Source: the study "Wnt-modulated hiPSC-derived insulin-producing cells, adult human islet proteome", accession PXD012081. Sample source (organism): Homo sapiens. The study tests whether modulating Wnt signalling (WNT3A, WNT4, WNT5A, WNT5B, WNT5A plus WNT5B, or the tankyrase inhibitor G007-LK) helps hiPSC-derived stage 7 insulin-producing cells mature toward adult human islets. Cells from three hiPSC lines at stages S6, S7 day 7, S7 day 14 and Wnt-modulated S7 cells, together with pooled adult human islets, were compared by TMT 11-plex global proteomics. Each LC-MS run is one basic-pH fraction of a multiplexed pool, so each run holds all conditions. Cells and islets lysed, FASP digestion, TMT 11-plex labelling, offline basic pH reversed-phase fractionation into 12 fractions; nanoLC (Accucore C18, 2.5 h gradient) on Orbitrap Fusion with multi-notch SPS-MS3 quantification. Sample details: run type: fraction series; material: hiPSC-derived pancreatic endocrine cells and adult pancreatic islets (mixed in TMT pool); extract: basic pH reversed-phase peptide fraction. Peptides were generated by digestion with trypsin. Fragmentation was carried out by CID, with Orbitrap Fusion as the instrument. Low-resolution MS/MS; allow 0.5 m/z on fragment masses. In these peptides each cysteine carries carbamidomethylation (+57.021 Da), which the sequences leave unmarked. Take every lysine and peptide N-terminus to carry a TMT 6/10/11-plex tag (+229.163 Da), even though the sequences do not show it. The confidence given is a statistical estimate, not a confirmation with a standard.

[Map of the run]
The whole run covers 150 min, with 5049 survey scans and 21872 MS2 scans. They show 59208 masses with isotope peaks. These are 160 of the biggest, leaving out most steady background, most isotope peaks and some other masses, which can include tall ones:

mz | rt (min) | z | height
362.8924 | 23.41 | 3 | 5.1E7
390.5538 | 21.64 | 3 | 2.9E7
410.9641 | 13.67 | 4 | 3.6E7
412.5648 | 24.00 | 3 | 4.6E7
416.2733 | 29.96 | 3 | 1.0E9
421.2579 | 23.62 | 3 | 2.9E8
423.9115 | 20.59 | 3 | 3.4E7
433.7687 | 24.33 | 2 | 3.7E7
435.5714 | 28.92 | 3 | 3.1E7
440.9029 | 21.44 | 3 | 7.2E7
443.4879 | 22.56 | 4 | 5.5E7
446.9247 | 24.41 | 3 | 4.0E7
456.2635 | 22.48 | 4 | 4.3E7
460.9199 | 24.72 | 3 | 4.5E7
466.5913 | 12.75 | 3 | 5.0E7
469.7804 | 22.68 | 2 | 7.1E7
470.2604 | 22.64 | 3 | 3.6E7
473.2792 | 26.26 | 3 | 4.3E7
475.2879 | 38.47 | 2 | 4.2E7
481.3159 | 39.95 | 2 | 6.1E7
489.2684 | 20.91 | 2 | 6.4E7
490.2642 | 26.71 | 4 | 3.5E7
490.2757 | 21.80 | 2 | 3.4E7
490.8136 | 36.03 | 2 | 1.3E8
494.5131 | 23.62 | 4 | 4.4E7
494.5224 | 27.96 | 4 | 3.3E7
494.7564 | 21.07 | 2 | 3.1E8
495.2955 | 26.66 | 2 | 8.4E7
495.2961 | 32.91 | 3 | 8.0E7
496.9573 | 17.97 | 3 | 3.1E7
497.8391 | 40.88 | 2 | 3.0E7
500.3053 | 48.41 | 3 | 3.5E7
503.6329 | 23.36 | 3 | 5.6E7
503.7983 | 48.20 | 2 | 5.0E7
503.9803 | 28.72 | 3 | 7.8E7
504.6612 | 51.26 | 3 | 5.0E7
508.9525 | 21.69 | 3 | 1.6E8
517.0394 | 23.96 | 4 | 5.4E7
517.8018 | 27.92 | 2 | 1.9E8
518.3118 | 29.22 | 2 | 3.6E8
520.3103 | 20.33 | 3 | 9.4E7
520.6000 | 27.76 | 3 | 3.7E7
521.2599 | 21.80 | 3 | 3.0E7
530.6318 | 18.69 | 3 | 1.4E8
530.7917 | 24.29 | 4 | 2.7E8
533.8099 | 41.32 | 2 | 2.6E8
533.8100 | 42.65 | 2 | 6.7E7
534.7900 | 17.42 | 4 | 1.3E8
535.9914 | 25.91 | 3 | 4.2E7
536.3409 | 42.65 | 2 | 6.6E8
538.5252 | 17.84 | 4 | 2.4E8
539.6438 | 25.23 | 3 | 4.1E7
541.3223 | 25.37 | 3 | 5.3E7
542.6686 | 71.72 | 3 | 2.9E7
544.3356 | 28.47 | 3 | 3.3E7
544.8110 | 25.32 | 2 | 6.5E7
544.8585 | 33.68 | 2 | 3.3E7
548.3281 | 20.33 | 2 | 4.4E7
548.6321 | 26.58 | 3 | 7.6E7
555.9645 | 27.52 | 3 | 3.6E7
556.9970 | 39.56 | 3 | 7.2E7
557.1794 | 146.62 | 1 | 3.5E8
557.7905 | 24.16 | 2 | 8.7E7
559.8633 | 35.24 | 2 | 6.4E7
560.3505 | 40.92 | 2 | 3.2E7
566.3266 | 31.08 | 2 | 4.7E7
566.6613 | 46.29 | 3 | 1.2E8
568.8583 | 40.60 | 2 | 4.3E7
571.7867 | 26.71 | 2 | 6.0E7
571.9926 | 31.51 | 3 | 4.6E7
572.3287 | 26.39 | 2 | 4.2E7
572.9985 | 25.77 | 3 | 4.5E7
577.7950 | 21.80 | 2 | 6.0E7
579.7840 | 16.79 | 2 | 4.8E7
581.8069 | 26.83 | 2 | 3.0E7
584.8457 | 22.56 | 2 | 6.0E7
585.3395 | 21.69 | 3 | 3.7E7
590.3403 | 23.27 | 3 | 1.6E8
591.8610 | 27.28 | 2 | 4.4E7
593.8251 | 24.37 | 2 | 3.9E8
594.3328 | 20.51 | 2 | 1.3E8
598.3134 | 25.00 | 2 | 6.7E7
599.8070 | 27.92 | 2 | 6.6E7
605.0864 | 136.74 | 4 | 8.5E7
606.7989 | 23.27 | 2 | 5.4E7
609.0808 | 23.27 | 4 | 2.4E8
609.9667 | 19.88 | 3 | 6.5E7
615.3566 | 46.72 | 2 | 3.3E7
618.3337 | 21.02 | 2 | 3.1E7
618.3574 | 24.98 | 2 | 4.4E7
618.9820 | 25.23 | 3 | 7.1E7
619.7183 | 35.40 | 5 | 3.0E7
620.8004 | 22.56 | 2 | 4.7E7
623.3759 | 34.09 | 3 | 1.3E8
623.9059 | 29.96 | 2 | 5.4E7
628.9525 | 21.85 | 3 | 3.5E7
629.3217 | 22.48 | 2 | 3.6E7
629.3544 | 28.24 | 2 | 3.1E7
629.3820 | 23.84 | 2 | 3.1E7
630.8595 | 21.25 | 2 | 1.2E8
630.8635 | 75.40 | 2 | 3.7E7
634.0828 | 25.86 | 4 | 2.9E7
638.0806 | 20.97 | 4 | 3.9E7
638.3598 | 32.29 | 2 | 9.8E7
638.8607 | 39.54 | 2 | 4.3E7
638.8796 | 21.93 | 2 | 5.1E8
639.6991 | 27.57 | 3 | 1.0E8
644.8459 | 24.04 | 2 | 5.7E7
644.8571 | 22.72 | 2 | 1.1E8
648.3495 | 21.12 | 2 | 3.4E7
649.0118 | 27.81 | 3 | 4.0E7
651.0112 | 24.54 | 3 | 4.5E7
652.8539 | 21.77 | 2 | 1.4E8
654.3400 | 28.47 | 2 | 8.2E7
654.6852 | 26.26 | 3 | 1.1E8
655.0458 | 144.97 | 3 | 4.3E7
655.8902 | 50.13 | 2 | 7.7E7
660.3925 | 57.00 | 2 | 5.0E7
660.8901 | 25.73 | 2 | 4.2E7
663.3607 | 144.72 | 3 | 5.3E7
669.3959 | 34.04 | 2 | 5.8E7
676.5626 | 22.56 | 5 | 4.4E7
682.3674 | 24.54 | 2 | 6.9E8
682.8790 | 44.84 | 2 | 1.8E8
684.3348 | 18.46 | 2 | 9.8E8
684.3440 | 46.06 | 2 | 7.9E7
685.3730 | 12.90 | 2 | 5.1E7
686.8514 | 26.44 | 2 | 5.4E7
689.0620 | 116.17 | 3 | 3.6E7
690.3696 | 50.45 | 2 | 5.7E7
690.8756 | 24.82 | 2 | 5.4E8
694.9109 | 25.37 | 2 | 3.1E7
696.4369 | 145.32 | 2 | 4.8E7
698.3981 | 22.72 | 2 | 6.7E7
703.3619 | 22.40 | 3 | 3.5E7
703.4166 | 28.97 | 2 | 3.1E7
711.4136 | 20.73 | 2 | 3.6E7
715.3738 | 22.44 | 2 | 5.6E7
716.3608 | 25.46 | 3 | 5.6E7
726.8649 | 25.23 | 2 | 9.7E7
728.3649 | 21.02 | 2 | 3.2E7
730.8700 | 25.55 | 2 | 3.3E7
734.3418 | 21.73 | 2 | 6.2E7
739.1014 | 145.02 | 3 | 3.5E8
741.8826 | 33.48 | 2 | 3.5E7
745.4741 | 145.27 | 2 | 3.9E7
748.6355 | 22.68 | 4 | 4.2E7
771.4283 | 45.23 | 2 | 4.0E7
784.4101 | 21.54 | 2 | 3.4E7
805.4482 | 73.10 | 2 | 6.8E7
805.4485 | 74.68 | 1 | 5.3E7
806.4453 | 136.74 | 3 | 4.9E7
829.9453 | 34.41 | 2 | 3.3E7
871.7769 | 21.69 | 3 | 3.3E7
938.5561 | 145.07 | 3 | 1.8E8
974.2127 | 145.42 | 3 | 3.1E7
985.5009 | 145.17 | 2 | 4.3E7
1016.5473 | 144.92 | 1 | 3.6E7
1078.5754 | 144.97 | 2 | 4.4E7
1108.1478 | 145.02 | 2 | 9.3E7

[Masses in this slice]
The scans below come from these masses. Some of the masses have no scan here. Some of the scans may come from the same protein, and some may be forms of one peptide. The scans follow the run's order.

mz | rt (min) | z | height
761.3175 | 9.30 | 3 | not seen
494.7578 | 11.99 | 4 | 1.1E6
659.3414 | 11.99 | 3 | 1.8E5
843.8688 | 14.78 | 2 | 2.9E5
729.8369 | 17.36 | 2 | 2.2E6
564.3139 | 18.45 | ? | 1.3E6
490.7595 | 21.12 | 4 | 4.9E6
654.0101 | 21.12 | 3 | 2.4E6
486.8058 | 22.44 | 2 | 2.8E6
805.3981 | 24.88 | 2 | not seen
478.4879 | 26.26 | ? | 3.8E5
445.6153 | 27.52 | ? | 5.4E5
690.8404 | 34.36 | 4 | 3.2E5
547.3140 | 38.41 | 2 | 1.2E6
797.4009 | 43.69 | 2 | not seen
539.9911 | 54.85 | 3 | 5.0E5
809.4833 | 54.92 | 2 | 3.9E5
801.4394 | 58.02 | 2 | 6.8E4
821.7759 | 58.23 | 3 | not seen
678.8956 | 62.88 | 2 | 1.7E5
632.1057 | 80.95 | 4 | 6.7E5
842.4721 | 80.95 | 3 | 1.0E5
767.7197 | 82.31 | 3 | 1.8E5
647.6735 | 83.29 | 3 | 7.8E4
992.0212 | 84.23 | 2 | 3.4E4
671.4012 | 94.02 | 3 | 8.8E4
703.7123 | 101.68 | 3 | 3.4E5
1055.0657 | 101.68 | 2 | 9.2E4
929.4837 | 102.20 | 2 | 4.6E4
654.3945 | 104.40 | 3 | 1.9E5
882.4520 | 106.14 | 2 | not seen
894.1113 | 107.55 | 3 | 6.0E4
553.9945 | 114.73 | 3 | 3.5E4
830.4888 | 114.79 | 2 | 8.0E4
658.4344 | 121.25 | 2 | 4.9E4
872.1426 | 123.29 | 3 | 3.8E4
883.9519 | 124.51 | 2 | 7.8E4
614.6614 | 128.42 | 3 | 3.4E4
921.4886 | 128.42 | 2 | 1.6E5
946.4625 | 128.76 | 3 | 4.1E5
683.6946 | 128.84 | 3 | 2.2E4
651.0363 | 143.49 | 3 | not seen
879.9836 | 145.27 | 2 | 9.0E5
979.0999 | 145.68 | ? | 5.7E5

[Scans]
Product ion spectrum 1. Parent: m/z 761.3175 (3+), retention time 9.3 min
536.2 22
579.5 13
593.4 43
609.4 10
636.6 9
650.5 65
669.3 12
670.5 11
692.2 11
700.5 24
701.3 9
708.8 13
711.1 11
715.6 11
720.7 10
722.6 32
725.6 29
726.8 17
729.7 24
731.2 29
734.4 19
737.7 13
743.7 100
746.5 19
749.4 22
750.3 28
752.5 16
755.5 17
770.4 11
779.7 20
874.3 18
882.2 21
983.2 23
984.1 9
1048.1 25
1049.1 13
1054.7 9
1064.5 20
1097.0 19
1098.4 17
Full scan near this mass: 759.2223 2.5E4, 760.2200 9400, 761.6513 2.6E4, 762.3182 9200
Explained peaks: 536.2 [y4]; 882.2 [y7 +CGE]; 983.2 [y8 +T]; 593.4 [b7(2+)]; 650.5 [b8(2+) +N]; 984.1 [y8+i]
Putative peptide: LQCQCEHNTCGESCNR
Certainty: probable, 90%

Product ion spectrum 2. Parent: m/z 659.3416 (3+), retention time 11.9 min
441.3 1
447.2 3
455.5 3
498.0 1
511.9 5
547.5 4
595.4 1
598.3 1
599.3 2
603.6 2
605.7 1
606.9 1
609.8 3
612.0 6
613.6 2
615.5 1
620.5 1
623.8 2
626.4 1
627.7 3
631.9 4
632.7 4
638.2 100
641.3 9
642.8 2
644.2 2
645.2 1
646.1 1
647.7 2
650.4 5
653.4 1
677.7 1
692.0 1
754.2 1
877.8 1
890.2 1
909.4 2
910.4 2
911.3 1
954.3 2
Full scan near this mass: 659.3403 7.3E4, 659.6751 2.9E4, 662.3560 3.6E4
Explained peaks: 447.2 [y2 +AK]; 644.2 [b3 +ERE]; 909.4 [b5 +QH]; 511.9 [b6(2+) +I]; 645.2 [b3+i]
Putative peptide: EREQHIAECM[Oxidation]AK
Certainty: confident, 99%

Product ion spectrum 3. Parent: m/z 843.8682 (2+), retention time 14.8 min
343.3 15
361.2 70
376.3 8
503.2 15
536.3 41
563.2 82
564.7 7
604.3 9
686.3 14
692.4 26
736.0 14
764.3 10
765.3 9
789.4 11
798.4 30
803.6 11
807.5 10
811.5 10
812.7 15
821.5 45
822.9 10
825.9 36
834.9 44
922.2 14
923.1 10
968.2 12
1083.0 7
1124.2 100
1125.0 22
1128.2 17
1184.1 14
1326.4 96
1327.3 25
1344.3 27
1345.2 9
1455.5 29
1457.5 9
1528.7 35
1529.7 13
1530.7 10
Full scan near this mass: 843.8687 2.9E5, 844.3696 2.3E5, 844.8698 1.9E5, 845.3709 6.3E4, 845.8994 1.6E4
Explained peaks: 361.2 [y3 +EGR]; 563.2 [y5 +SD]; 1184.1 [y11]; 1344.3 [y12 +C]; 343.3 [b1 +L]; 503.2 [b2 +C]; 604.3 [b3 +T]; 764.3 [b4 +C]; 821.5 [b5 +G]; 922.2 [b6 +T]; 1124.2 [b8 +SD]; 1326.4 [b10 +SD]; 1455.5 [b11 +E]; 834.9 [prec-H2O(2+)]; 1125.0 [b8+i]; 1327.3 [b10+i]; 1345.2 [y12+i]
Putative peptide: LCTCGTSDSDEGR
Certainty: confident, 99%

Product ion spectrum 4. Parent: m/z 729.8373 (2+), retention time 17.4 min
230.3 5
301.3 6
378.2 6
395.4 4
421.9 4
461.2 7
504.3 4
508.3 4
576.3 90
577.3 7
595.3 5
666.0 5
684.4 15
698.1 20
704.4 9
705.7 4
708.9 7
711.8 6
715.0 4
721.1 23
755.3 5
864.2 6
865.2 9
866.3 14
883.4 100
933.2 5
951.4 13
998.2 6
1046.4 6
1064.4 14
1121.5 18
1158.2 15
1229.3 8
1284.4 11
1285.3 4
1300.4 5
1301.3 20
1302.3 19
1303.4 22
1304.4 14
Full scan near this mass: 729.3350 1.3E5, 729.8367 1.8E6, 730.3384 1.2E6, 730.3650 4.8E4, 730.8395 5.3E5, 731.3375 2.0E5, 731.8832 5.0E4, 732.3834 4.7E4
Explained peaks: 395.4 [y3 +GYR]; 508.3 [y4 +L]; 595.3 [y5 +S]; 755.3 [y6 +C]; 883.4 [y7 +Q]; 1158.2 [y9 +CD]; 301.3 [b1 +A]; 461.2 [b2 +C]; 576.3 [b3 +D]; 704.4 [b4 +Q]; 864.2 [b5 +C]; 951.4 [b6 +S]; 1064.4 [b7 +L]; 1121.5 [b8 +G]; 1284.4 [b9 +Y]; 866.3 [y7-NH3]; 933.2 [b6-H2O]; 1046.4 [b7-H2O]; 721.1 [prec-H2O(2+)]; 1285.3 [b9+i]
Putative peptide: ACDQCSLGYR
Certainty: confident, 99%

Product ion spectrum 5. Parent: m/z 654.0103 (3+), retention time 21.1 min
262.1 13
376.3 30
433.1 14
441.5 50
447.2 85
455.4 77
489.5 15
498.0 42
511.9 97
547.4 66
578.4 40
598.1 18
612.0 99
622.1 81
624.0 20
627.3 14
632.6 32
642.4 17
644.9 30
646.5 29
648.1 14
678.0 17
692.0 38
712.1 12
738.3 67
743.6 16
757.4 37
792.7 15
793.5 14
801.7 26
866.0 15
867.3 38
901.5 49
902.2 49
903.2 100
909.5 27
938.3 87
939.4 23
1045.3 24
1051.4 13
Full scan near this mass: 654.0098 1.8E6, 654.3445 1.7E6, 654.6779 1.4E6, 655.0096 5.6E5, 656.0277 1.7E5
Against scan 2, the neutral mass is about 15.99 Da lighter. Shared peaks include that scan's b5, b6(2+) and y2.
Explained peaks: 376.3 [y1 +K]; 447.2 [y2 +A]; 578.4 [y3 +M]; 738.3 [y4 +C]; 867.3 [y5 +E]; 938.3 [y6 +A]; 1051.4 [y7 +I]; 801.7 [y11(2+)]; 909.5 [b5]; 455.4 [b5(2+)]; 511.9 [b6(2+) +I]; 547.4 [b7(2+) +A]; 612.0 [b8(2+) +E]; 692.0 [b9(2+) +C]; 757.4 [b10(2+) +M]; 627.3 [b3-NH3]; 648.1 [prec-H2O(3+)]; 939.4 [y6+i]
Putative peptide: EREQHIAECMAK
Certainty: confident, 99%

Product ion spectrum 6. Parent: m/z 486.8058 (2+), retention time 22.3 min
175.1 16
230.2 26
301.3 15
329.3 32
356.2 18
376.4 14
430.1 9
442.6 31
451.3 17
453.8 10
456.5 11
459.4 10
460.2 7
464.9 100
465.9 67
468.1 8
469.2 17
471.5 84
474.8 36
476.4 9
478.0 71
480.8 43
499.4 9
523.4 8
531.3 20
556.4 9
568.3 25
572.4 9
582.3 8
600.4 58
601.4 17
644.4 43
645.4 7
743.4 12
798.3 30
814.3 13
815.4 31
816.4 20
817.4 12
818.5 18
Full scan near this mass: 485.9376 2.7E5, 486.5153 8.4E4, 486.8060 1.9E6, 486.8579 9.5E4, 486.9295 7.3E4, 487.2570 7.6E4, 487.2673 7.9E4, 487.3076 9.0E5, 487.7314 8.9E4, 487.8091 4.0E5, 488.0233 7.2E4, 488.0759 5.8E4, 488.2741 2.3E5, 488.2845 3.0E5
Explained peaks: 175.1 [y1 +R]; 531.3 [y5]; 644.4 [y6 +L]; 329.3 [b1 +V]; 499.4 [b3 +LG]; 600.4 [b4 +T]; 356.2 [y3-NH3]; 582.3 [b4-H2O]; 301.3 [a1]; 478.0 [prec-H2O(2+)]; 601.4 [b4+i]; 645.4 [y6+i]
Putative peptide: VLGTPTR
Certainty: likely, 70%
Alternatives: another sequence or form (unlikely, 30%)

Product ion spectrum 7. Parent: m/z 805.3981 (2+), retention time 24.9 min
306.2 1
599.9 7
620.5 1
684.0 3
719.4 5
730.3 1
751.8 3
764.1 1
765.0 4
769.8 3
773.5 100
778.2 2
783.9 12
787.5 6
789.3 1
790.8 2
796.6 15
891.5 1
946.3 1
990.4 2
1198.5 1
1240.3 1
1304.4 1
Explained peaks: 306.2 [y2 +MR]; 719.4 [b4]; 796.6 [prec-H2O(2+)]
Putative peptide: NM[Oxidation]EVQVTQEMR
Certainty: probable, 90%

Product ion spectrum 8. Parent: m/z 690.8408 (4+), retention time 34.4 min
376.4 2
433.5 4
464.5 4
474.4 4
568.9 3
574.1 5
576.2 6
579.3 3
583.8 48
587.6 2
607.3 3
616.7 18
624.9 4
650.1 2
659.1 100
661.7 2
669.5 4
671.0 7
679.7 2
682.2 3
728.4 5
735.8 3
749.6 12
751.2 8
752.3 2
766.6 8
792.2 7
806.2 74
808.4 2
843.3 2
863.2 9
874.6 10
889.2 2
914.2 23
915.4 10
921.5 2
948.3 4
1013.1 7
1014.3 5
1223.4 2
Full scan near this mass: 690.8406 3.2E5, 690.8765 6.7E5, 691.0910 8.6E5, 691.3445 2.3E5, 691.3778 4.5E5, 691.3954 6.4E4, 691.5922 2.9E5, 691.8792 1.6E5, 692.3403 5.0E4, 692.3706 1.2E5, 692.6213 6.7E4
Explained peaks: 579.3 [y5]; 751.2 [y7 +GD]; 914.2 [y8 +Y]; 806.2 [b15(2+)]; 874.6 [b16(2+) +H]; 583.8 [b16(3+)]; 616.7 [b17(3+) +V]; 766.6 [b21(3+)]; 749.6 [b14(2+) or y22(3+)]; 863.2 [b24(3+) or y16-H2O(2+)]; 915.4 [b17-NH3(2+) or b17-H2O(2+)]; 752.3 [y7+i]
Putative peptide: TSPTSGEGARPGGIIHVYGDDSSDR
Certainty: probable, 90%

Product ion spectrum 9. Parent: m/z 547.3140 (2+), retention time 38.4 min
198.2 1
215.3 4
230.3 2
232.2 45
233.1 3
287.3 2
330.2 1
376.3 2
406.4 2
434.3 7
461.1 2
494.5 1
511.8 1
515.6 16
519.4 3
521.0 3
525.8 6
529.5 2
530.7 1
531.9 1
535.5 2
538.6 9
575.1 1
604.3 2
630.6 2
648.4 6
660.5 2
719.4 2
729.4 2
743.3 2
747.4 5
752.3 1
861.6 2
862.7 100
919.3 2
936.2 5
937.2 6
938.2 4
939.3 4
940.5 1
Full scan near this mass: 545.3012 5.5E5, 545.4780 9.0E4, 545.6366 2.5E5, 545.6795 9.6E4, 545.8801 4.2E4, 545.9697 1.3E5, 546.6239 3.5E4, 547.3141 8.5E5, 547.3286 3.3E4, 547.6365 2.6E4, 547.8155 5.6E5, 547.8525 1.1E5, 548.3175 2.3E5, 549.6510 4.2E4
Explained peaks: 232.2 [y2 +GR]; 660.5 [y6]; 434.3 [b2 +GF]; 648.4 [b4 +IT]; 747.4 [b5 +V]; 862.7 [b6 +D]; 519.4 [a3]; 538.6 [prec-H2O(2+)]
Putative peptide: GFITVDGR
Certainty: confident, 99%

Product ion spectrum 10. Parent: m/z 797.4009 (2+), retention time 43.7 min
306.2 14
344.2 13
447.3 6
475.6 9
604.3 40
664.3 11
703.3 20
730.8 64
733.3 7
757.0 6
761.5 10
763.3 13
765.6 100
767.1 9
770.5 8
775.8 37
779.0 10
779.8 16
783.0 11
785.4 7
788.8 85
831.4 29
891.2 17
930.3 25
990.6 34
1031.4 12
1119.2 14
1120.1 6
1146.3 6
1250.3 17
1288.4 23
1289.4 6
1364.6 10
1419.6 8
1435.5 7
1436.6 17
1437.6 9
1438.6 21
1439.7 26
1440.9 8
Explained peaks: 306.2 [y2 +MR]; 664.3 [y5 +TQE]; 763.3 [y6 +V]; 891.2 [y7 +Q]; 990.6 [y8 +V]; 1250.3 [y10 +ME]; 344.2 [b1 +N]; 604.3 [b3 +ME]; 703.3 [b4 +V]; 831.4 [b5 +Q]; 930.3 [b6 +V]; 1031.4 [b7 +T]; 1288.4 [b9 +QE]; 1419.6 [b10 +M]; 447.3 [a2]; 788.8 [prec-H2O(2+)]; 1289.4 [b9+i]
Putative peptide: NMEVQVTQEMR
Certainty: confident, 99%

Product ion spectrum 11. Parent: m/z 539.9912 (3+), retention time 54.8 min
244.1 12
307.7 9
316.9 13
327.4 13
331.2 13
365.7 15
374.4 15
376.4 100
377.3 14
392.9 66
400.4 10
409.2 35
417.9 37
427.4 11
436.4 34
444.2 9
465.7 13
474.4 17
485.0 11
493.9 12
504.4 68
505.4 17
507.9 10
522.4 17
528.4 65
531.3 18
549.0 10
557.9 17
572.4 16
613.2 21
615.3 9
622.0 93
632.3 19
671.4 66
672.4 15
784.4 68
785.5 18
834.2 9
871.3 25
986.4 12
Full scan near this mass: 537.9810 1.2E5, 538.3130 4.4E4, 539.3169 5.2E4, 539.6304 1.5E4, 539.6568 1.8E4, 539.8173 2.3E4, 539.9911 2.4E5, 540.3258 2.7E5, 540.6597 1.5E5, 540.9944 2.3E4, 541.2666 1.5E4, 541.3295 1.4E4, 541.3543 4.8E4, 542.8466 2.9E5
Explained peaks: 376.4 [y1 +K]; 504.4 [y2 +Q]; 632.3 [y3 +Q]; 316.9 [y3(2+)]; 374.4 [y4(2+) +D]; 834.2 [y5 +S]; 417.9 [y5(2+)]; 474.4 [y6(2+) +L]; 572.4 [b3 +QLT]; 671.4 [b4 +V]; 784.4 [b5 +L]; 392.9 [b5(2+)]; 871.3 [b6 +S]; 436.4 [b6(2+)]; 986.4 [b7 +D]; 493.9 [b7(2+)]; 557.9 [b8(2+) +Q]; 622.0 [b9(2+) +Q]; 615.3 [y3-NH3]; 427.4 [b6-H2O(2+)]; 485.0 [b7-H2O(2+)]; 549.0 [b8-H2O(2+)]; 377.3 [y1+i]; 505.4 [y2+i]; 672.4 [b4+i]; 785.5 [b5+i]
Putative peptide: QLTVLSDQQK
Certainty: confident, 99%

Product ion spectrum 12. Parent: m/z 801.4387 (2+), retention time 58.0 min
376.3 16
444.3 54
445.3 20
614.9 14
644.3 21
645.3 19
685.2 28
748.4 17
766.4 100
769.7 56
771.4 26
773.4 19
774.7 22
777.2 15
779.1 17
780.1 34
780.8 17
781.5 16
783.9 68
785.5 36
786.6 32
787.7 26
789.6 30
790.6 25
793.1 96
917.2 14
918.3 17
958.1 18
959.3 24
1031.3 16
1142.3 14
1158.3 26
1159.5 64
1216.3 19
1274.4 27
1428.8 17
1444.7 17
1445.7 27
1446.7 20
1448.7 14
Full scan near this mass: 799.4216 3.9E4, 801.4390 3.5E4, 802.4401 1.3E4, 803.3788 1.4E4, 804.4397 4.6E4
Explained peaks: 644.3 [y5]; 773.4 [y6 +E]; 917.2 [y8 +SG]; 1158.3 [y10 +QL]; 444.3 [b2 +VD]; 685.2 [b4 +QL]; 445.3 [b2+i]
Putative peptide: VDQLSGEQEVLR
Certainty: probable, 90%

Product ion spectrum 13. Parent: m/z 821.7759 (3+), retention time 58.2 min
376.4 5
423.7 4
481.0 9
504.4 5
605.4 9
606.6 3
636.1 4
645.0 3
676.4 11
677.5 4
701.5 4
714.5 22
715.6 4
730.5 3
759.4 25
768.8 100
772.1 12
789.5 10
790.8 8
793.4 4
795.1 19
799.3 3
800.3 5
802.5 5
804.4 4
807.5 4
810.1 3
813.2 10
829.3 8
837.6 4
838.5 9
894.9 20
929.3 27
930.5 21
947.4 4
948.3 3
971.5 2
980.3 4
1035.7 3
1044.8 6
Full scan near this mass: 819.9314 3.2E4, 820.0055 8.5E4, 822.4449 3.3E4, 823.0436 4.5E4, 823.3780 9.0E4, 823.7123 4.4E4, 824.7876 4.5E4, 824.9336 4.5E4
Explained peaks: 376.4 [y1 +K]; 504.4 [y2 +Q]; 605.4 [y3 +T]; 676.4 [y4 +A]; 789.5 [y5 +L]; 810.1 [y13(2+)]; 730.5 [b4]; 481.0 [b6(2+) +DD]; 645.0 [b9(2+) +QVT]; 701.5 [b10(2+) +I]; 802.5 [b12(2+) +DS]; 894.9 [b14(2+) +AL]; 793.4 [b12-H2O(2+)]; 971.5 [b16-H2O(2+)]; 829.3 [b13-H2O(2+) or b13-NH3(2+)]; 606.6 [y3+i]; 677.5 [y4+i]
Putative peptide: RDQTDDQVTIDSALATQK
Certainty: confident, 99%

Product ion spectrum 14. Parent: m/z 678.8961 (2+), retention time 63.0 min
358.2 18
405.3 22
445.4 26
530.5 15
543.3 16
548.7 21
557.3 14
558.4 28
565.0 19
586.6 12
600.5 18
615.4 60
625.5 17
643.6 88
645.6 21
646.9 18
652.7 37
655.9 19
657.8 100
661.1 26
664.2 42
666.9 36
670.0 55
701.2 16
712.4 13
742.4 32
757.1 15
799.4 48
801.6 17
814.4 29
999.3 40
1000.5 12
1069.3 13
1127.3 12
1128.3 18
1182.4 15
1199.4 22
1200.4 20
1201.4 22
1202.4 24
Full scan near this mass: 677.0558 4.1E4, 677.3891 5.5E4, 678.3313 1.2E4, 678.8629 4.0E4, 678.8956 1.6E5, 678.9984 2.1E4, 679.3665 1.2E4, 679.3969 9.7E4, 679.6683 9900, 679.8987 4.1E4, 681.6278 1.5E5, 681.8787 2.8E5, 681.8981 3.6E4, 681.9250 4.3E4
Explained peaks: 645.6 [y5]; 742.4 [y6 +P]; 799.4 [y7 +G]; 999.3 [y9 +SL]; 358.2 [b2 +GA]; 445.4 [b3 +S]; 558.4 [b4 +L]; 615.4 [b5 +G]; 712.4 [b6 +P]; 530.5 [a4 or y4-H2O]; 670.0 [prec-H2O(2+)]
Putative peptide: GASLGPPPYLR
Certainty: confident, 99%

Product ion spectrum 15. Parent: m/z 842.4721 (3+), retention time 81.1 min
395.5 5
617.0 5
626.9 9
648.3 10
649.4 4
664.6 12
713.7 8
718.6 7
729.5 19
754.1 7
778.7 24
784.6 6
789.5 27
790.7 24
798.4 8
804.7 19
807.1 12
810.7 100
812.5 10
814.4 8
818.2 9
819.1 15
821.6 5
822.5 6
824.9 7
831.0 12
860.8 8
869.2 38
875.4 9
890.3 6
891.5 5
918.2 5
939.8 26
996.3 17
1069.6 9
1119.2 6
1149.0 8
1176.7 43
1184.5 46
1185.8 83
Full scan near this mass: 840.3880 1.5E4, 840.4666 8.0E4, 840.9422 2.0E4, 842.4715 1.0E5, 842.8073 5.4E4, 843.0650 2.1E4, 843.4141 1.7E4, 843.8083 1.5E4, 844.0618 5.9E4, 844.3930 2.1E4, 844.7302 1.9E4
Explained peaks: 648.3 [y5]; 804.7 [y11(2+)]; 869.2 [y12(2+) +E]; 789.5 [b3 +KSD]; 395.5 [b3(2+)]; 718.6 [b6(2+) +ECK]; 754.1 [b7(2+) +A]; 875.4 [b9(2+) +EI]; 939.8 [b10(2+) +E]; 626.9 [b10(3+)]; 996.3 [b11(2+) +L]; 664.6 [b11(3+)]; 1069.6 [b12(2+) +F]; 713.7 [b12(3+)]; 1119.2 [b13(2+) +V]; 784.6 [b14(3+) +N]; 649.4 [y5+i]
Putative peptide: KSDECKAEIELFVNR
Certainty: confident, 99%

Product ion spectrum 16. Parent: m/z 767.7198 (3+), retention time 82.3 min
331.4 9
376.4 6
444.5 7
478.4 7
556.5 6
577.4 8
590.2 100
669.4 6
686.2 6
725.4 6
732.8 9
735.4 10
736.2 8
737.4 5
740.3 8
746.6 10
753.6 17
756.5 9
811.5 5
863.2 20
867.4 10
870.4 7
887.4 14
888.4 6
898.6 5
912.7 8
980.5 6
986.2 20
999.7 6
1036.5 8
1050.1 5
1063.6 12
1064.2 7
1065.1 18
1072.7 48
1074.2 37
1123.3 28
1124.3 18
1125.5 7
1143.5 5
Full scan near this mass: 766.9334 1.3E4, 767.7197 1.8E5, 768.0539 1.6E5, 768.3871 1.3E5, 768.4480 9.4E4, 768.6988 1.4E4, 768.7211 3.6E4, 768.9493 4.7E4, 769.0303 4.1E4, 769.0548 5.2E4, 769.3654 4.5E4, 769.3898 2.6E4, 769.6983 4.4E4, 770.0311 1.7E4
Explained peaks: 887.4 [y5]; 444.5 [y5(2+)]; 590.2 [y7(2+) +MC]; 863.2 [y12(2+)]; 912.7 [y13(2+) +V]; 986.2 [y14(2+) +F]; 478.4 [b2 +TF]; 577.4 [b3 +V]; 735.4 [b5 +GT]; 756.5 [b11(2+)]; 999.7 [b13(2+) +EK]; 1064.2 [b14(2+) +E]; 870.4 [y5-NH3]; 867.4 [a6]; 331.4 [y3(2+) or b1]; 888.4 [y5+i]
Putative peptide: TFVGTCLDMCPEKER
Certainty: confident, 99%

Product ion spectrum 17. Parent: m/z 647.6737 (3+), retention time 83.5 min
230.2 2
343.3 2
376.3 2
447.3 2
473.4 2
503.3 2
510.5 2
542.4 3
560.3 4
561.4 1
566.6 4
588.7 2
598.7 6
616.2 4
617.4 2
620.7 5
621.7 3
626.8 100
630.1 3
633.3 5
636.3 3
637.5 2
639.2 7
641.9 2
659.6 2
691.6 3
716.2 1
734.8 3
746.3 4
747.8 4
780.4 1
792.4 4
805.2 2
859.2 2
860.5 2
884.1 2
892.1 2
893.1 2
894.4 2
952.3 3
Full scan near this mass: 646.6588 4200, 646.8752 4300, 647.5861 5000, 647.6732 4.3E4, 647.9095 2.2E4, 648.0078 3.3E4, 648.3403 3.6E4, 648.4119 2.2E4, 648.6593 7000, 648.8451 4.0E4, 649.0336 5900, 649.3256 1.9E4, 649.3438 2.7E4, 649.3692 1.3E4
Explained peaks: 447.3 [y4]; 560.3 [y5 +L]; 746.3 [y6 +W]; 620.7 [y10(2+)]; 691.6 [b9(2+)]; 747.8 [b10(2+) +L]; 805.2 [b11(2+) +N]; 561.4 [y5+i]
Putative peptide: RPMSAYM[Oxidation]LWLNASR
Certainty: likely, 70%
Alternatives: RPM[Oxidation]SAYMLWLNASR (unlikely, 20%)
Too few site-determining ions to place the modification firmly.

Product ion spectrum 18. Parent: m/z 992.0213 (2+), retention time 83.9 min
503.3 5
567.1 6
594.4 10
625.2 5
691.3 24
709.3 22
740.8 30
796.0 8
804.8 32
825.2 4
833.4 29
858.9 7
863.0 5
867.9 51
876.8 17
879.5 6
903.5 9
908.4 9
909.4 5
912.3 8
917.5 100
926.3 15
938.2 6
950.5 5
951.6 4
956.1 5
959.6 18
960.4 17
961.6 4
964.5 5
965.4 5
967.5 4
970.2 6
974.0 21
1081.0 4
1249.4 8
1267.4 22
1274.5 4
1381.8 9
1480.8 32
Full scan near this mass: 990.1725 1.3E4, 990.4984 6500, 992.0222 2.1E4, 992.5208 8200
Explained peaks: 503.3 [y5]; 1274.5 [y13]; 594.4 [b3 +HVQ]; 709.3 [b4 +N[Deamidated]]; 879.5 [b6 +GL]; 1381.8 [b11]; 1480.8 [b12 +V]; 740.8 [b12(2+)]; 804.8 [b13(2+) +Q]; 833.4 [b14(2+) +G]; 876.8 [b15(2+) +S]; 691.3 [b4-H2O]; 796.0 [b13-H2O(2+)]; 917.5 [b16-H2O(2+)]
Putative peptide: HVQN[Deamidated]GLDSSVNVQGSVL
Certainty: probable, 95%

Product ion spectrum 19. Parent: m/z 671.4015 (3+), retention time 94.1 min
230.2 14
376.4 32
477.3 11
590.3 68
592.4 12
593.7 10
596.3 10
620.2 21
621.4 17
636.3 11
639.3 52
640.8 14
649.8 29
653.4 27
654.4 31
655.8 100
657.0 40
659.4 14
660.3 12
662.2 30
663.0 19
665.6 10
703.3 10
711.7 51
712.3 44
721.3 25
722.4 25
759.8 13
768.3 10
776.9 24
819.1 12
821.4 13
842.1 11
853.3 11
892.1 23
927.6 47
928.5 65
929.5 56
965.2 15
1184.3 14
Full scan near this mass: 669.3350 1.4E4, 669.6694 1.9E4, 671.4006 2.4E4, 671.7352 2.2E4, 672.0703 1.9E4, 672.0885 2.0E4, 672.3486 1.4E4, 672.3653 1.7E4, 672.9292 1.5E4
Explained peaks: 376.4 [y1 +K]; 477.3 [y2 +T]; 596.3 [y6(2+)]; 653.4 [y7(2+) +L]; 776.9 [y9(2+) +FT]; 821.4 [b5]; 654.4 [b7(2+) +KE]; 711.7 [b8(2+) +D]; 819.1 [b10(2+) +LT]; 590.3 [y3 or b6(2+)]; 665.6 [prec-H2O(3+)]
Putative peptide: TEFTLKEDLTK
Certainty: confident, 99%

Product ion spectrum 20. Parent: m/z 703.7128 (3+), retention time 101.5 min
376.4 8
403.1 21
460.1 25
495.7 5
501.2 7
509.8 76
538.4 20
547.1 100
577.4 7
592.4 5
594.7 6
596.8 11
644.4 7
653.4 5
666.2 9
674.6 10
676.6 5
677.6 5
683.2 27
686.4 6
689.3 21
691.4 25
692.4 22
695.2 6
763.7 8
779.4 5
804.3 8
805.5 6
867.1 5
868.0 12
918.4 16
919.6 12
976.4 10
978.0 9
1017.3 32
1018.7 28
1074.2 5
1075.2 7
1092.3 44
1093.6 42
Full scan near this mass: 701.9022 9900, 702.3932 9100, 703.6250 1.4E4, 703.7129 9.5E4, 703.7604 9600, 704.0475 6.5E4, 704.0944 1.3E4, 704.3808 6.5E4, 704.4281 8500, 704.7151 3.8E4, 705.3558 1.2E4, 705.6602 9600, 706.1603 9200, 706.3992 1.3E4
Explained peaks: 376.4 [y1 +K]; 577.4 [y3 +NS]; 779.4 [y5 +SD]; 1092.3 [y8 +PDT]; 547.1 [y8(2+)]; 653.4 [y10(2+) +NV]; 592.4 [b4]; 691.4 [b5 +V]; 804.3 [b6 +L]; 918.4 [b7 +N]; 1017.3 [b8 +V]; 666.2 [b11(2+) +PDT]; 644.4 [y10-H2O(2+)]
Putative peptide: FSGAVLNVPDTSDNSK
Certainty: confident, 99%

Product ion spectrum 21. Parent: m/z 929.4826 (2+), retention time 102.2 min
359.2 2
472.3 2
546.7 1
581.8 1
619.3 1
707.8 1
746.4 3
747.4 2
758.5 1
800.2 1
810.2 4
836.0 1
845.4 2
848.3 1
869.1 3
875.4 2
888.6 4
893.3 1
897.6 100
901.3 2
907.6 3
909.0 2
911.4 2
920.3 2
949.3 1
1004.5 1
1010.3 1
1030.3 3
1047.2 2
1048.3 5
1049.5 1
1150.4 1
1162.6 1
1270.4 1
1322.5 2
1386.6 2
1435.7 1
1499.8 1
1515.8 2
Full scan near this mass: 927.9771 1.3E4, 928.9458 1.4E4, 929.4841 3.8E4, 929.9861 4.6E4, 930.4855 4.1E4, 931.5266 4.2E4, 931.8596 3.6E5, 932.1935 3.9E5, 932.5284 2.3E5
Explained peaks: 810.2 [y6]; 1386.6 [y11]; 1048.3 [b7]; 1030.3 [b7-H2O]
Putative peptide: EIFQTTVPYM[Oxidation]VER
Certainty: probable, 90%

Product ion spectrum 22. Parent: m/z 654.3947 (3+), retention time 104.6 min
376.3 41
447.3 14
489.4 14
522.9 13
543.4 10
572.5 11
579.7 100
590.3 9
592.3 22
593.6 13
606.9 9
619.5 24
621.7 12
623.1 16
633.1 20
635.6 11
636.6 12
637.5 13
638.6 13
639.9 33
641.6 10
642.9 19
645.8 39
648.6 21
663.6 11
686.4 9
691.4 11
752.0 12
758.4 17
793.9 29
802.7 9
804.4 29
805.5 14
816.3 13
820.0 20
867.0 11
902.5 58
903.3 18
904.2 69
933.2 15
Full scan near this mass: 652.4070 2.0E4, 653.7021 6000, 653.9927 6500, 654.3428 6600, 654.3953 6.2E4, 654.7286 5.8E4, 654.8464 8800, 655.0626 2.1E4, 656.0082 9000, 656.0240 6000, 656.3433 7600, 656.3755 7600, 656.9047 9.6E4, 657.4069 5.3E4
Explained peaks: 376.3 [y1 +K]; 592.3 [y3 +SE]; 691.4 [y4 +V]; 804.4 [y5 +L]; 816.3 [y12(2+)]; 543.4 [b3 +TLV]; 579.7 [b8(2+)]; 648.6 [prec-H2O(3+)]; 805.5 [y5+i]
Putative peptide: TLVTLREDLVSEK
Certainty: confident, 98%

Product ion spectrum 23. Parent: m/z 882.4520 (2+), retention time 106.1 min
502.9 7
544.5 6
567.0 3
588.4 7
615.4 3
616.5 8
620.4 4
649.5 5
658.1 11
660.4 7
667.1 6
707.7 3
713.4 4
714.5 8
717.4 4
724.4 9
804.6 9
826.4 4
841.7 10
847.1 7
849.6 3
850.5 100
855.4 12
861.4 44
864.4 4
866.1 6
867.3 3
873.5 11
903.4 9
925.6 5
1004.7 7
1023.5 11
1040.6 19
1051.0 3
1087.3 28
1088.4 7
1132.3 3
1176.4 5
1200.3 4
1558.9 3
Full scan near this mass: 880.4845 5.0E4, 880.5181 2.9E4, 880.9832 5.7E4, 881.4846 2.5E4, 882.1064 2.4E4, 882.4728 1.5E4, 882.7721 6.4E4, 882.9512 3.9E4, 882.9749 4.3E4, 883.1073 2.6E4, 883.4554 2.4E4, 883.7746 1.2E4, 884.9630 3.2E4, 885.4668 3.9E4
Explained peaks: 724.4 [y5]; 713.4 [b4]; 826.4 [b5 +I]; 925.6 [b6 +V]; 1040.6 [b7 +D]; 1023.5 [b7-NH3]; 873.5 [prec-H2O(2+)]
Putative peptide: LLQEIVDQCM[Oxidation]NR
Certainty: probable, 90%

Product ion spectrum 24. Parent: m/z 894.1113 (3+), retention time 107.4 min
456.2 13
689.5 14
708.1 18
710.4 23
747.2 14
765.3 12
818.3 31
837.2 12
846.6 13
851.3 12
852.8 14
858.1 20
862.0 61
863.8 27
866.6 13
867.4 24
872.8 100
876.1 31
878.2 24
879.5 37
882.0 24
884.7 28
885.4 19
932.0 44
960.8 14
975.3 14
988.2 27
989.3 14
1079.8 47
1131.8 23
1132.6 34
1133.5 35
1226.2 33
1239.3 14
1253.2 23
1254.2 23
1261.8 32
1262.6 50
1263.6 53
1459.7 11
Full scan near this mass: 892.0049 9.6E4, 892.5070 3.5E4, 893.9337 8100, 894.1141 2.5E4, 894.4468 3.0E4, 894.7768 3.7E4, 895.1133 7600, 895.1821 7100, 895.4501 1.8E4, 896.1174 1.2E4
Explained peaks: 456.2 [y8(2+)]; 932.0 [y17(2+)]; 689.5 [b4]; 818.3 [b5 +E]; 885.4 [b14(2+)]; 710.4 [y6-NH3]
Putative peptide: WSSVEAVCGYGSQEALPMRPAR
Certainty: probable, 90%

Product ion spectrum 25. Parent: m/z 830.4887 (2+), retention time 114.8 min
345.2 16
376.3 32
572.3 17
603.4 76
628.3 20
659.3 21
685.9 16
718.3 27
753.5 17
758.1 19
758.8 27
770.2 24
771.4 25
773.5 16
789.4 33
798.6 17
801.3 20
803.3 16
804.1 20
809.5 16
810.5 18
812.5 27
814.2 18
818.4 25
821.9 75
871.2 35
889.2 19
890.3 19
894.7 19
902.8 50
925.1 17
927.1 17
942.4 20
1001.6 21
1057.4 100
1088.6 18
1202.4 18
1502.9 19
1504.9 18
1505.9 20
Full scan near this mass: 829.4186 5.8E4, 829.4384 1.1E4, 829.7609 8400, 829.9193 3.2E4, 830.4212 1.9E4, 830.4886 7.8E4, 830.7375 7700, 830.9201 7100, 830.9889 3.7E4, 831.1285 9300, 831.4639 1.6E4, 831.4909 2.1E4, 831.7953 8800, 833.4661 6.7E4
Explained peaks: 376.3 [y1 +K]; 603.4 [y3 +NL]; 718.3 [y4 +D]; 789.4 [y5 +A]; 902.8 [y6 +L]; 1001.6 [y7 +V]; 1088.6 [y8 +S]; 1202.4 [y9 +N]; 345.2 [b1 +D]; 572.3 [b3 +LN]; 659.3 [b4 +S]; 871.2 [b6 +VL]; 942.4 [b7 +A]; 1057.4 [b8 +D]; 771.4 [y5-H2O]
Putative peptide: DLNSVLADNLK
Certainty: confident, 99%

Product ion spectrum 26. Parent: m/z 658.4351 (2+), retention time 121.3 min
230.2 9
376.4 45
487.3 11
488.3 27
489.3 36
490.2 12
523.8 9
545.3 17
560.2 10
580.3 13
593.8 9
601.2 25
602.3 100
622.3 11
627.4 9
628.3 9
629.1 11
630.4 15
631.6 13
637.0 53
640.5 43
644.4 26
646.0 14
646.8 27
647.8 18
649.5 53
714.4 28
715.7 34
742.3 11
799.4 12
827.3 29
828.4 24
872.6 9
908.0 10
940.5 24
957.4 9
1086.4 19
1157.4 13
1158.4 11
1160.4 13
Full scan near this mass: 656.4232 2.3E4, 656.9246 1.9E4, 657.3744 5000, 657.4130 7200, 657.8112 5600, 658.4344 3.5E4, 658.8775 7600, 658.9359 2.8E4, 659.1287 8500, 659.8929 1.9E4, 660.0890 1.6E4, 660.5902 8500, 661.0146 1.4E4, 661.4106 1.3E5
Explained peaks: 376.4 [y1 +K]; 489.3 [y2 +I]; 602.3 [y3 +L]; 715.7 [y4 +L]; 957.4 [y6 +EI]; 488.3 [b2 +EE]; 601.2 [b3 +I]; 714.4 [b4 +L]; 827.3 [b5 +L]; 940.5 [b6 +I]; 649.5 [prec-H2O(2+)]; 490.2 [y2+i]
Putative peptide: EEILLIK
Certainty: likely, 75%
Alternatives: EELLLLK (unlikely, 20%)
Leucine and isoleucine cannot be told apart here.

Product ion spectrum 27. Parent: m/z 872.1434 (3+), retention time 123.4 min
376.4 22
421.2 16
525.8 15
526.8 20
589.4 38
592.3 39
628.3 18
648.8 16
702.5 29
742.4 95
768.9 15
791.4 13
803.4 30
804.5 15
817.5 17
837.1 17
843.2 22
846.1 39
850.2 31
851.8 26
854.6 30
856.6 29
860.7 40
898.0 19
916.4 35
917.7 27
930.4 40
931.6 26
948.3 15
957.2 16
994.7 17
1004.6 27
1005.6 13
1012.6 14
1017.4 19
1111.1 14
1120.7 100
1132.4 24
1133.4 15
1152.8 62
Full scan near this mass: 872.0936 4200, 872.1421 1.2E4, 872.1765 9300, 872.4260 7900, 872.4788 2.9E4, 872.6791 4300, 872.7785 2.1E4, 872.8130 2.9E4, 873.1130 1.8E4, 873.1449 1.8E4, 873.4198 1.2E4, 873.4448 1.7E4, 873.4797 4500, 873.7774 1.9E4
Explained peaks: 376.4 [y1 +K]; 589.4 [y3 +NV]; 702.5 [y4 +L]; 803.4 [y5 +T]; 916.4 [y6 +L]; 1132.4 [y8 +N[Deamidated]T]; 648.8 [y9(2+) +Y]; 843.2 [y13(2+)]; 592.3 [b3 +AYQ]; 817.5 [b5 +PQ]; 930.4 [b6 +I]; 742.4 [b11(2+)]; 850.2 [b13(2+) +N[Deamidated]T]; 957.2 [b15(2+) +LT]; 1004.6 [b16-H2O(2+)]; 1111.1 [b18-H2O(2+)]; 1017.4 [b7 or y7]; 804.5 [y5+i]; 1133.4 [y8+i]
Putative peptide: AYQPQISSTNYN[Deamidated]TLTLNVK
Certainty: possible, 45%
Alternatives: AYQPQISSTN[Deamidated]YNTLTLNVK (possible, 40%)
Too few site-determining ions to place the modification firmly.

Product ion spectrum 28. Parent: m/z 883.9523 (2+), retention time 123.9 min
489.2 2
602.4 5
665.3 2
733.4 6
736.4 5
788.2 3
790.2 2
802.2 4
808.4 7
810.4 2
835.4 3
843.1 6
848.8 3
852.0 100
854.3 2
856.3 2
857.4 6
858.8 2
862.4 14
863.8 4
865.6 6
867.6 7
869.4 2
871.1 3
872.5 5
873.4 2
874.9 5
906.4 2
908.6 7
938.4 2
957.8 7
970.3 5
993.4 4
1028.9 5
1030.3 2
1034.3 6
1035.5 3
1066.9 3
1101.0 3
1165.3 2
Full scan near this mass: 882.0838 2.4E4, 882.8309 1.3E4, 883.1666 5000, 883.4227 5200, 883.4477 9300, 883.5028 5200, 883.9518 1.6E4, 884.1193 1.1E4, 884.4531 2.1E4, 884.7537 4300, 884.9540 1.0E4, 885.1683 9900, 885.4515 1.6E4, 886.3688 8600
Explained peaks: 489.2 [b2 +CV]; 602.4 [b3 +L]; 733.4 [b4 +M]
Putative peptide: CVLMPM[Oxidation]PSLGFNR
Certainty: probable, 90%

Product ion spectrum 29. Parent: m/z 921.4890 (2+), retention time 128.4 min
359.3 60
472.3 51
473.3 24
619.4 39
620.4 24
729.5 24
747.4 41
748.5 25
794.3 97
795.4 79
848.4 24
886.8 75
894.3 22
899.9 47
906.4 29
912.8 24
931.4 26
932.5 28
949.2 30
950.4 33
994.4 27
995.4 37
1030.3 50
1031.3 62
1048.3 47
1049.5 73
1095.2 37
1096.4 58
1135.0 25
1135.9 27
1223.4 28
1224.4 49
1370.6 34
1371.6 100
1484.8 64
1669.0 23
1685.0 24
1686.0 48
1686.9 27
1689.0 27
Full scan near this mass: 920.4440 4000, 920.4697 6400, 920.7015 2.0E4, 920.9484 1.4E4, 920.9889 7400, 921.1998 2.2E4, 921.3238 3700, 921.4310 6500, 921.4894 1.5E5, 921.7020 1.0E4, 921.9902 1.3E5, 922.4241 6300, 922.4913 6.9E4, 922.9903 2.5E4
Against scan 21, this peptide measures about 15.99 Da lighter. Recurring here: that scan's b7. Moved by the same mass: that scan's y6 to 794.3, y11 to 1370.6.
Explained peaks: 794.3 [y6]; 994.4 [y8 +TV]; 1095.2 [y9 +T]; 1223.4 [y10 +Q]; 1370.6 [y11 +F]; 359.3 [b1 +E]; 472.3 [b2 +I]; 619.4 [b3 +F]; 747.4 [b4 +Q]; 848.4 [b5 +T]; 949.2 [b6 +T]; 1048.3 [b7 +V]; 729.5 [b4-H2O]; 931.4 [b6-H2O]; 932.5 [b6-NH3]; 748.5 [b4+i]
Putative peptide: EIFQTTVPYMVER
Certainty: confident, 99%

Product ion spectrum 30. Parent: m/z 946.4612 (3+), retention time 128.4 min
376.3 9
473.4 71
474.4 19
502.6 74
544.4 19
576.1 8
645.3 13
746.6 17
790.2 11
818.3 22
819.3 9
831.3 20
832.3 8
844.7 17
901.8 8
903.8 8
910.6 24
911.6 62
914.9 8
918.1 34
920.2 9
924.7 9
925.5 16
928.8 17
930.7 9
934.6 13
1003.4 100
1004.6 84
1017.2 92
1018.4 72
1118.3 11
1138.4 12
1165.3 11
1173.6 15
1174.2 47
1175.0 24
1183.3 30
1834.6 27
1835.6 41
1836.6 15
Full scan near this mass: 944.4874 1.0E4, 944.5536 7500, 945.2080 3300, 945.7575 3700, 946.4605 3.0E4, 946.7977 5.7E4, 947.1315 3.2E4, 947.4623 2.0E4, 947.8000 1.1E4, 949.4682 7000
Explained peaks: 376.3 [y1 +K]; 473.4 [y2 +P]; 544.4 [y3 +A]; 645.3 [y4 +T]; 746.6 [y5 +T]; 1003.4 [y7 +PC]; 502.6 [y7(2+)]; 576.1 [y8(2+) +F]; 1118.3 [y19(2+)]; 831.3 [b5]; 1017.2 [b7 +GE]; 844.7 [b14(2+)]; 1834.6 [b15 +F]; 918.1 [b15(2+)]; 1183.3 [b20(2+)]; 901.8 [y15-H2O(2+)]; 1138.4 [b19-H2O(2+)]; 1174.2 [b20-H2O(2+)]; 474.4 [y2+i]; 832.3 [b5+i]
Putative peptide: EPFDLGEPEQSN[Deamidated]GGFPCTTAPK
Certainty: possible, 55%
Alternatives: another sequence or form (possible, 45%)

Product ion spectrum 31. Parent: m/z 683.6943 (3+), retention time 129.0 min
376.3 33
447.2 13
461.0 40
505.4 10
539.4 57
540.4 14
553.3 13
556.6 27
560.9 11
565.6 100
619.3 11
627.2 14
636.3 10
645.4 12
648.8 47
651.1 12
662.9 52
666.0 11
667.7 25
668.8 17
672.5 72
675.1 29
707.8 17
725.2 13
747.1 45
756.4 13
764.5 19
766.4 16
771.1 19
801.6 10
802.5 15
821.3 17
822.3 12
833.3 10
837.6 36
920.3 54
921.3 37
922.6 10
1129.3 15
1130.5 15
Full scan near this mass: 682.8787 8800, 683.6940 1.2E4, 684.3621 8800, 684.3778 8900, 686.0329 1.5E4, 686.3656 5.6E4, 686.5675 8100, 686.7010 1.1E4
Explained peaks: 376.3 [y1 +K]; 539.4 [y2 +Y]; 725.2 [y3 +W]; 1129.3 [y7]; 565.6 [y7(2+)]; 707.8 [y10(2+) +GQV]; 771.1 [y11(2+) +Q]; 636.3 [b3 +FMQ]; 821.3 [b5 +GQ]; 920.3 [b6 +V]; 461.0 [b6(2+)]; 662.9 [b10(2+)]; 837.6 [b12(2+) +WY]; 619.3 [b9(2+) or b3-NH3]; 540.4 [y2+i]; 921.3 [b6+i]
Putative peptide: FMQGQVPYGSWYK
Certainty: confident, 99%

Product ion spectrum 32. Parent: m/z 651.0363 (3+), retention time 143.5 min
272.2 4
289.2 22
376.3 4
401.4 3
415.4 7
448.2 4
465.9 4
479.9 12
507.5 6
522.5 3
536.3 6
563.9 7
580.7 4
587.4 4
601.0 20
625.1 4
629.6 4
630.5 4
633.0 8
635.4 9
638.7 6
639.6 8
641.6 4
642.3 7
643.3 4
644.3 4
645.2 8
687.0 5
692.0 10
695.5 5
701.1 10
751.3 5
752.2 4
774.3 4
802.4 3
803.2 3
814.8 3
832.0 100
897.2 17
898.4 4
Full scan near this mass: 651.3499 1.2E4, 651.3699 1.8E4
Explained peaks: 289.2 [y2 +NR]; 751.3 [y6]; 376.3 [y6(2+)]; 587.4 [b1 +K]; 479.9 [b4(2+) +LEE]; 601.0 [b6(2+) +IE]; 701.1 [b8(2+) +SL]; 832.0 [b10(2+) +FD]; 272.2 [y2-NH3]; 635.4 [b7-H2O(2+)]; 692.0 [b8-H2O(2+)]
Putative peptide: KLEEIESLFDNR
Certainty: confident, 99%

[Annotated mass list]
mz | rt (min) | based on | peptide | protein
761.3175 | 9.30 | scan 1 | LQCQCEHNTCGESCNR | LAMA1
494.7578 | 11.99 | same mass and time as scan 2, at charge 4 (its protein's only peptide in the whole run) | EREQHIAECM[Oxidation]AK | GADD45GIP1 (rests on one peptide)
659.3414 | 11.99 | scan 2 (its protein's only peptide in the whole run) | EREQHIAECM[Oxidation]AK | GADD45GIP1 (rests on one peptide)
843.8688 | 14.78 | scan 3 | LCTCGTSDSDEGR | SLC2A13
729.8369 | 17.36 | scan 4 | ACDQCSLGYR | LAMA1
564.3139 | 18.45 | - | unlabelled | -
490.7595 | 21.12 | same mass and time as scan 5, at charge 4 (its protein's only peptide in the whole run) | EREQHIAECMAK | GADD45GIP1 (rests on one peptide)
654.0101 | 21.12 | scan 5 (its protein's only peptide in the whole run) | EREQHIAECMAK | GADD45GIP1 (rests on one peptide)
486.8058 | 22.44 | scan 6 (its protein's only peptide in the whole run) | VLGTPTR (uncertain) | GSK3A (or a close relative), if the peptide is right (rests on one peptide)
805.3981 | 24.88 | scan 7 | NM[Oxidation]EVQVTQEMR | MAPK8IP3
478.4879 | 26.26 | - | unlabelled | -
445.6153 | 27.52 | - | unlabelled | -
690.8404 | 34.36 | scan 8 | TSPTSGEGARPGGIIHVYGDDSSDR | MAPK8IP3
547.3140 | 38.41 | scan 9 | GFITVDGR | LAMA1
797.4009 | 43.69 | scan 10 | NMEVQVTQEMR | MAPK8IP3
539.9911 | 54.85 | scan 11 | QLTVLSDQQK | XPOT
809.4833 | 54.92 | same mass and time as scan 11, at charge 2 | QLTVLSDQQK | XPOT
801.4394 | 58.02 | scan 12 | VDQLSGEQEVLR | MAPK8IP3
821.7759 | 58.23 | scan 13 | RDQTDDQVTIDSALATQK | IDH2
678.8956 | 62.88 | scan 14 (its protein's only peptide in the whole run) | GASLGPPPYLR | AUTS2 (rests on one peptide)
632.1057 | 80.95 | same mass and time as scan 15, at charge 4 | KSDECKAEIELFVNR | TM9SF2
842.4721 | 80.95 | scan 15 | KSDECKAEIELFVNR | TM9SF2
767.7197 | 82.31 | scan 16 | TFVGTCLDMCPEKER | MCM3AP
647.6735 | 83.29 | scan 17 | RPMSAYM[Oxidation]LWLNASR (site uncertain) | SSRP1
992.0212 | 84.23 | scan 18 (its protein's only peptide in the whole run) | HVQN[Deamidated]GLDSSVNVQGSVL | WTAP (rests on one peptide)
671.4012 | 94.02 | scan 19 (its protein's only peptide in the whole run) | TEFTLKEDLTK | FILIP1L (rests on one peptide)
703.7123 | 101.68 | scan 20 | FSGAVLNVPDTSDNSK | CDC42BPB
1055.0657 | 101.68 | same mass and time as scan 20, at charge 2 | FSGAVLNVPDTSDNSK | CDC42BPB
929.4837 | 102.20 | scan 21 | EIFQTTVPYM[Oxidation]VER | TRRAP
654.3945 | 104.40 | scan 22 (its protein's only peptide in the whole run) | TLVTLREDLVSEK | CCDC88A (rests on one peptide)
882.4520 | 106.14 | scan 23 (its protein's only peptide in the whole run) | LLQEIVDQCM[Oxidation]NR | SPTLC1 (rests on one peptide)
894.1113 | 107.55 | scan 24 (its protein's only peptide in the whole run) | WSSVEAVCGYGSQEALPMRPAR | TAF6L (rests on one peptide)
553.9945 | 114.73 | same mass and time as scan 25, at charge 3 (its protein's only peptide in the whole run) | DLNSVLADNLK | CACHD1 (rests on one peptide)
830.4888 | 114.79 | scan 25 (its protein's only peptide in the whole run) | DLNSVLADNLK | CACHD1 (rests on one peptide)
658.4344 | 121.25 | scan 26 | EEILLIK (I or L uncertain) | CAD (or a close relative)
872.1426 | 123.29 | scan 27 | AYQPQISSTNYN[Deamidated]TLTLNVK (site uncertain) | LAMA1
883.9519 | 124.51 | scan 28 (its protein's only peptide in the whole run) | CVLMPM[Oxidation]PSLGFNR | YIPF4 (rests on one peptide)
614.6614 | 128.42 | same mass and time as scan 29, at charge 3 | EIFQTTVPYMVER | TRRAP
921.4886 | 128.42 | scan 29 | EIFQTTVPYMVER | TRRAP
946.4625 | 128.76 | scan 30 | EPFDLGEPEQSN[Deamidated]GGFPCTTAPK (uncertain) | SH3GL1, if the peptide is right
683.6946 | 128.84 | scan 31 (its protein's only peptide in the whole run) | FMQGQVPYGSWYK | SULT1E1 (rests on one peptide)
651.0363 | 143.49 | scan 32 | KLEEIESLFDNR | SLC2A13
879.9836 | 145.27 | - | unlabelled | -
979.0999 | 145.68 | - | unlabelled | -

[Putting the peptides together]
- Scans 1, 4, 9 and 27: 4 peptides of Laminin subunit alpha-1 (LAMA1, P25391). These scans cover residues 288-303, 1073-1082, 2129-2147 and 2809-2816 of its 3075 residues.
- Scans 3 and 32: 2 peptides of Proton myo-inositol cotransporter (SLC2A13, Q96QE2). These scans cover residues 601-625 of its 648 residues.
- Scans 7, 8, 10 and 12: 3 peptides of C-Jun-amino-terminal kinase-interacting protein 3 (MAPK8IP3, Q9UPT6). These scans cover residues 316-326, 448-459 and 1190-1214 of its 1336 residues.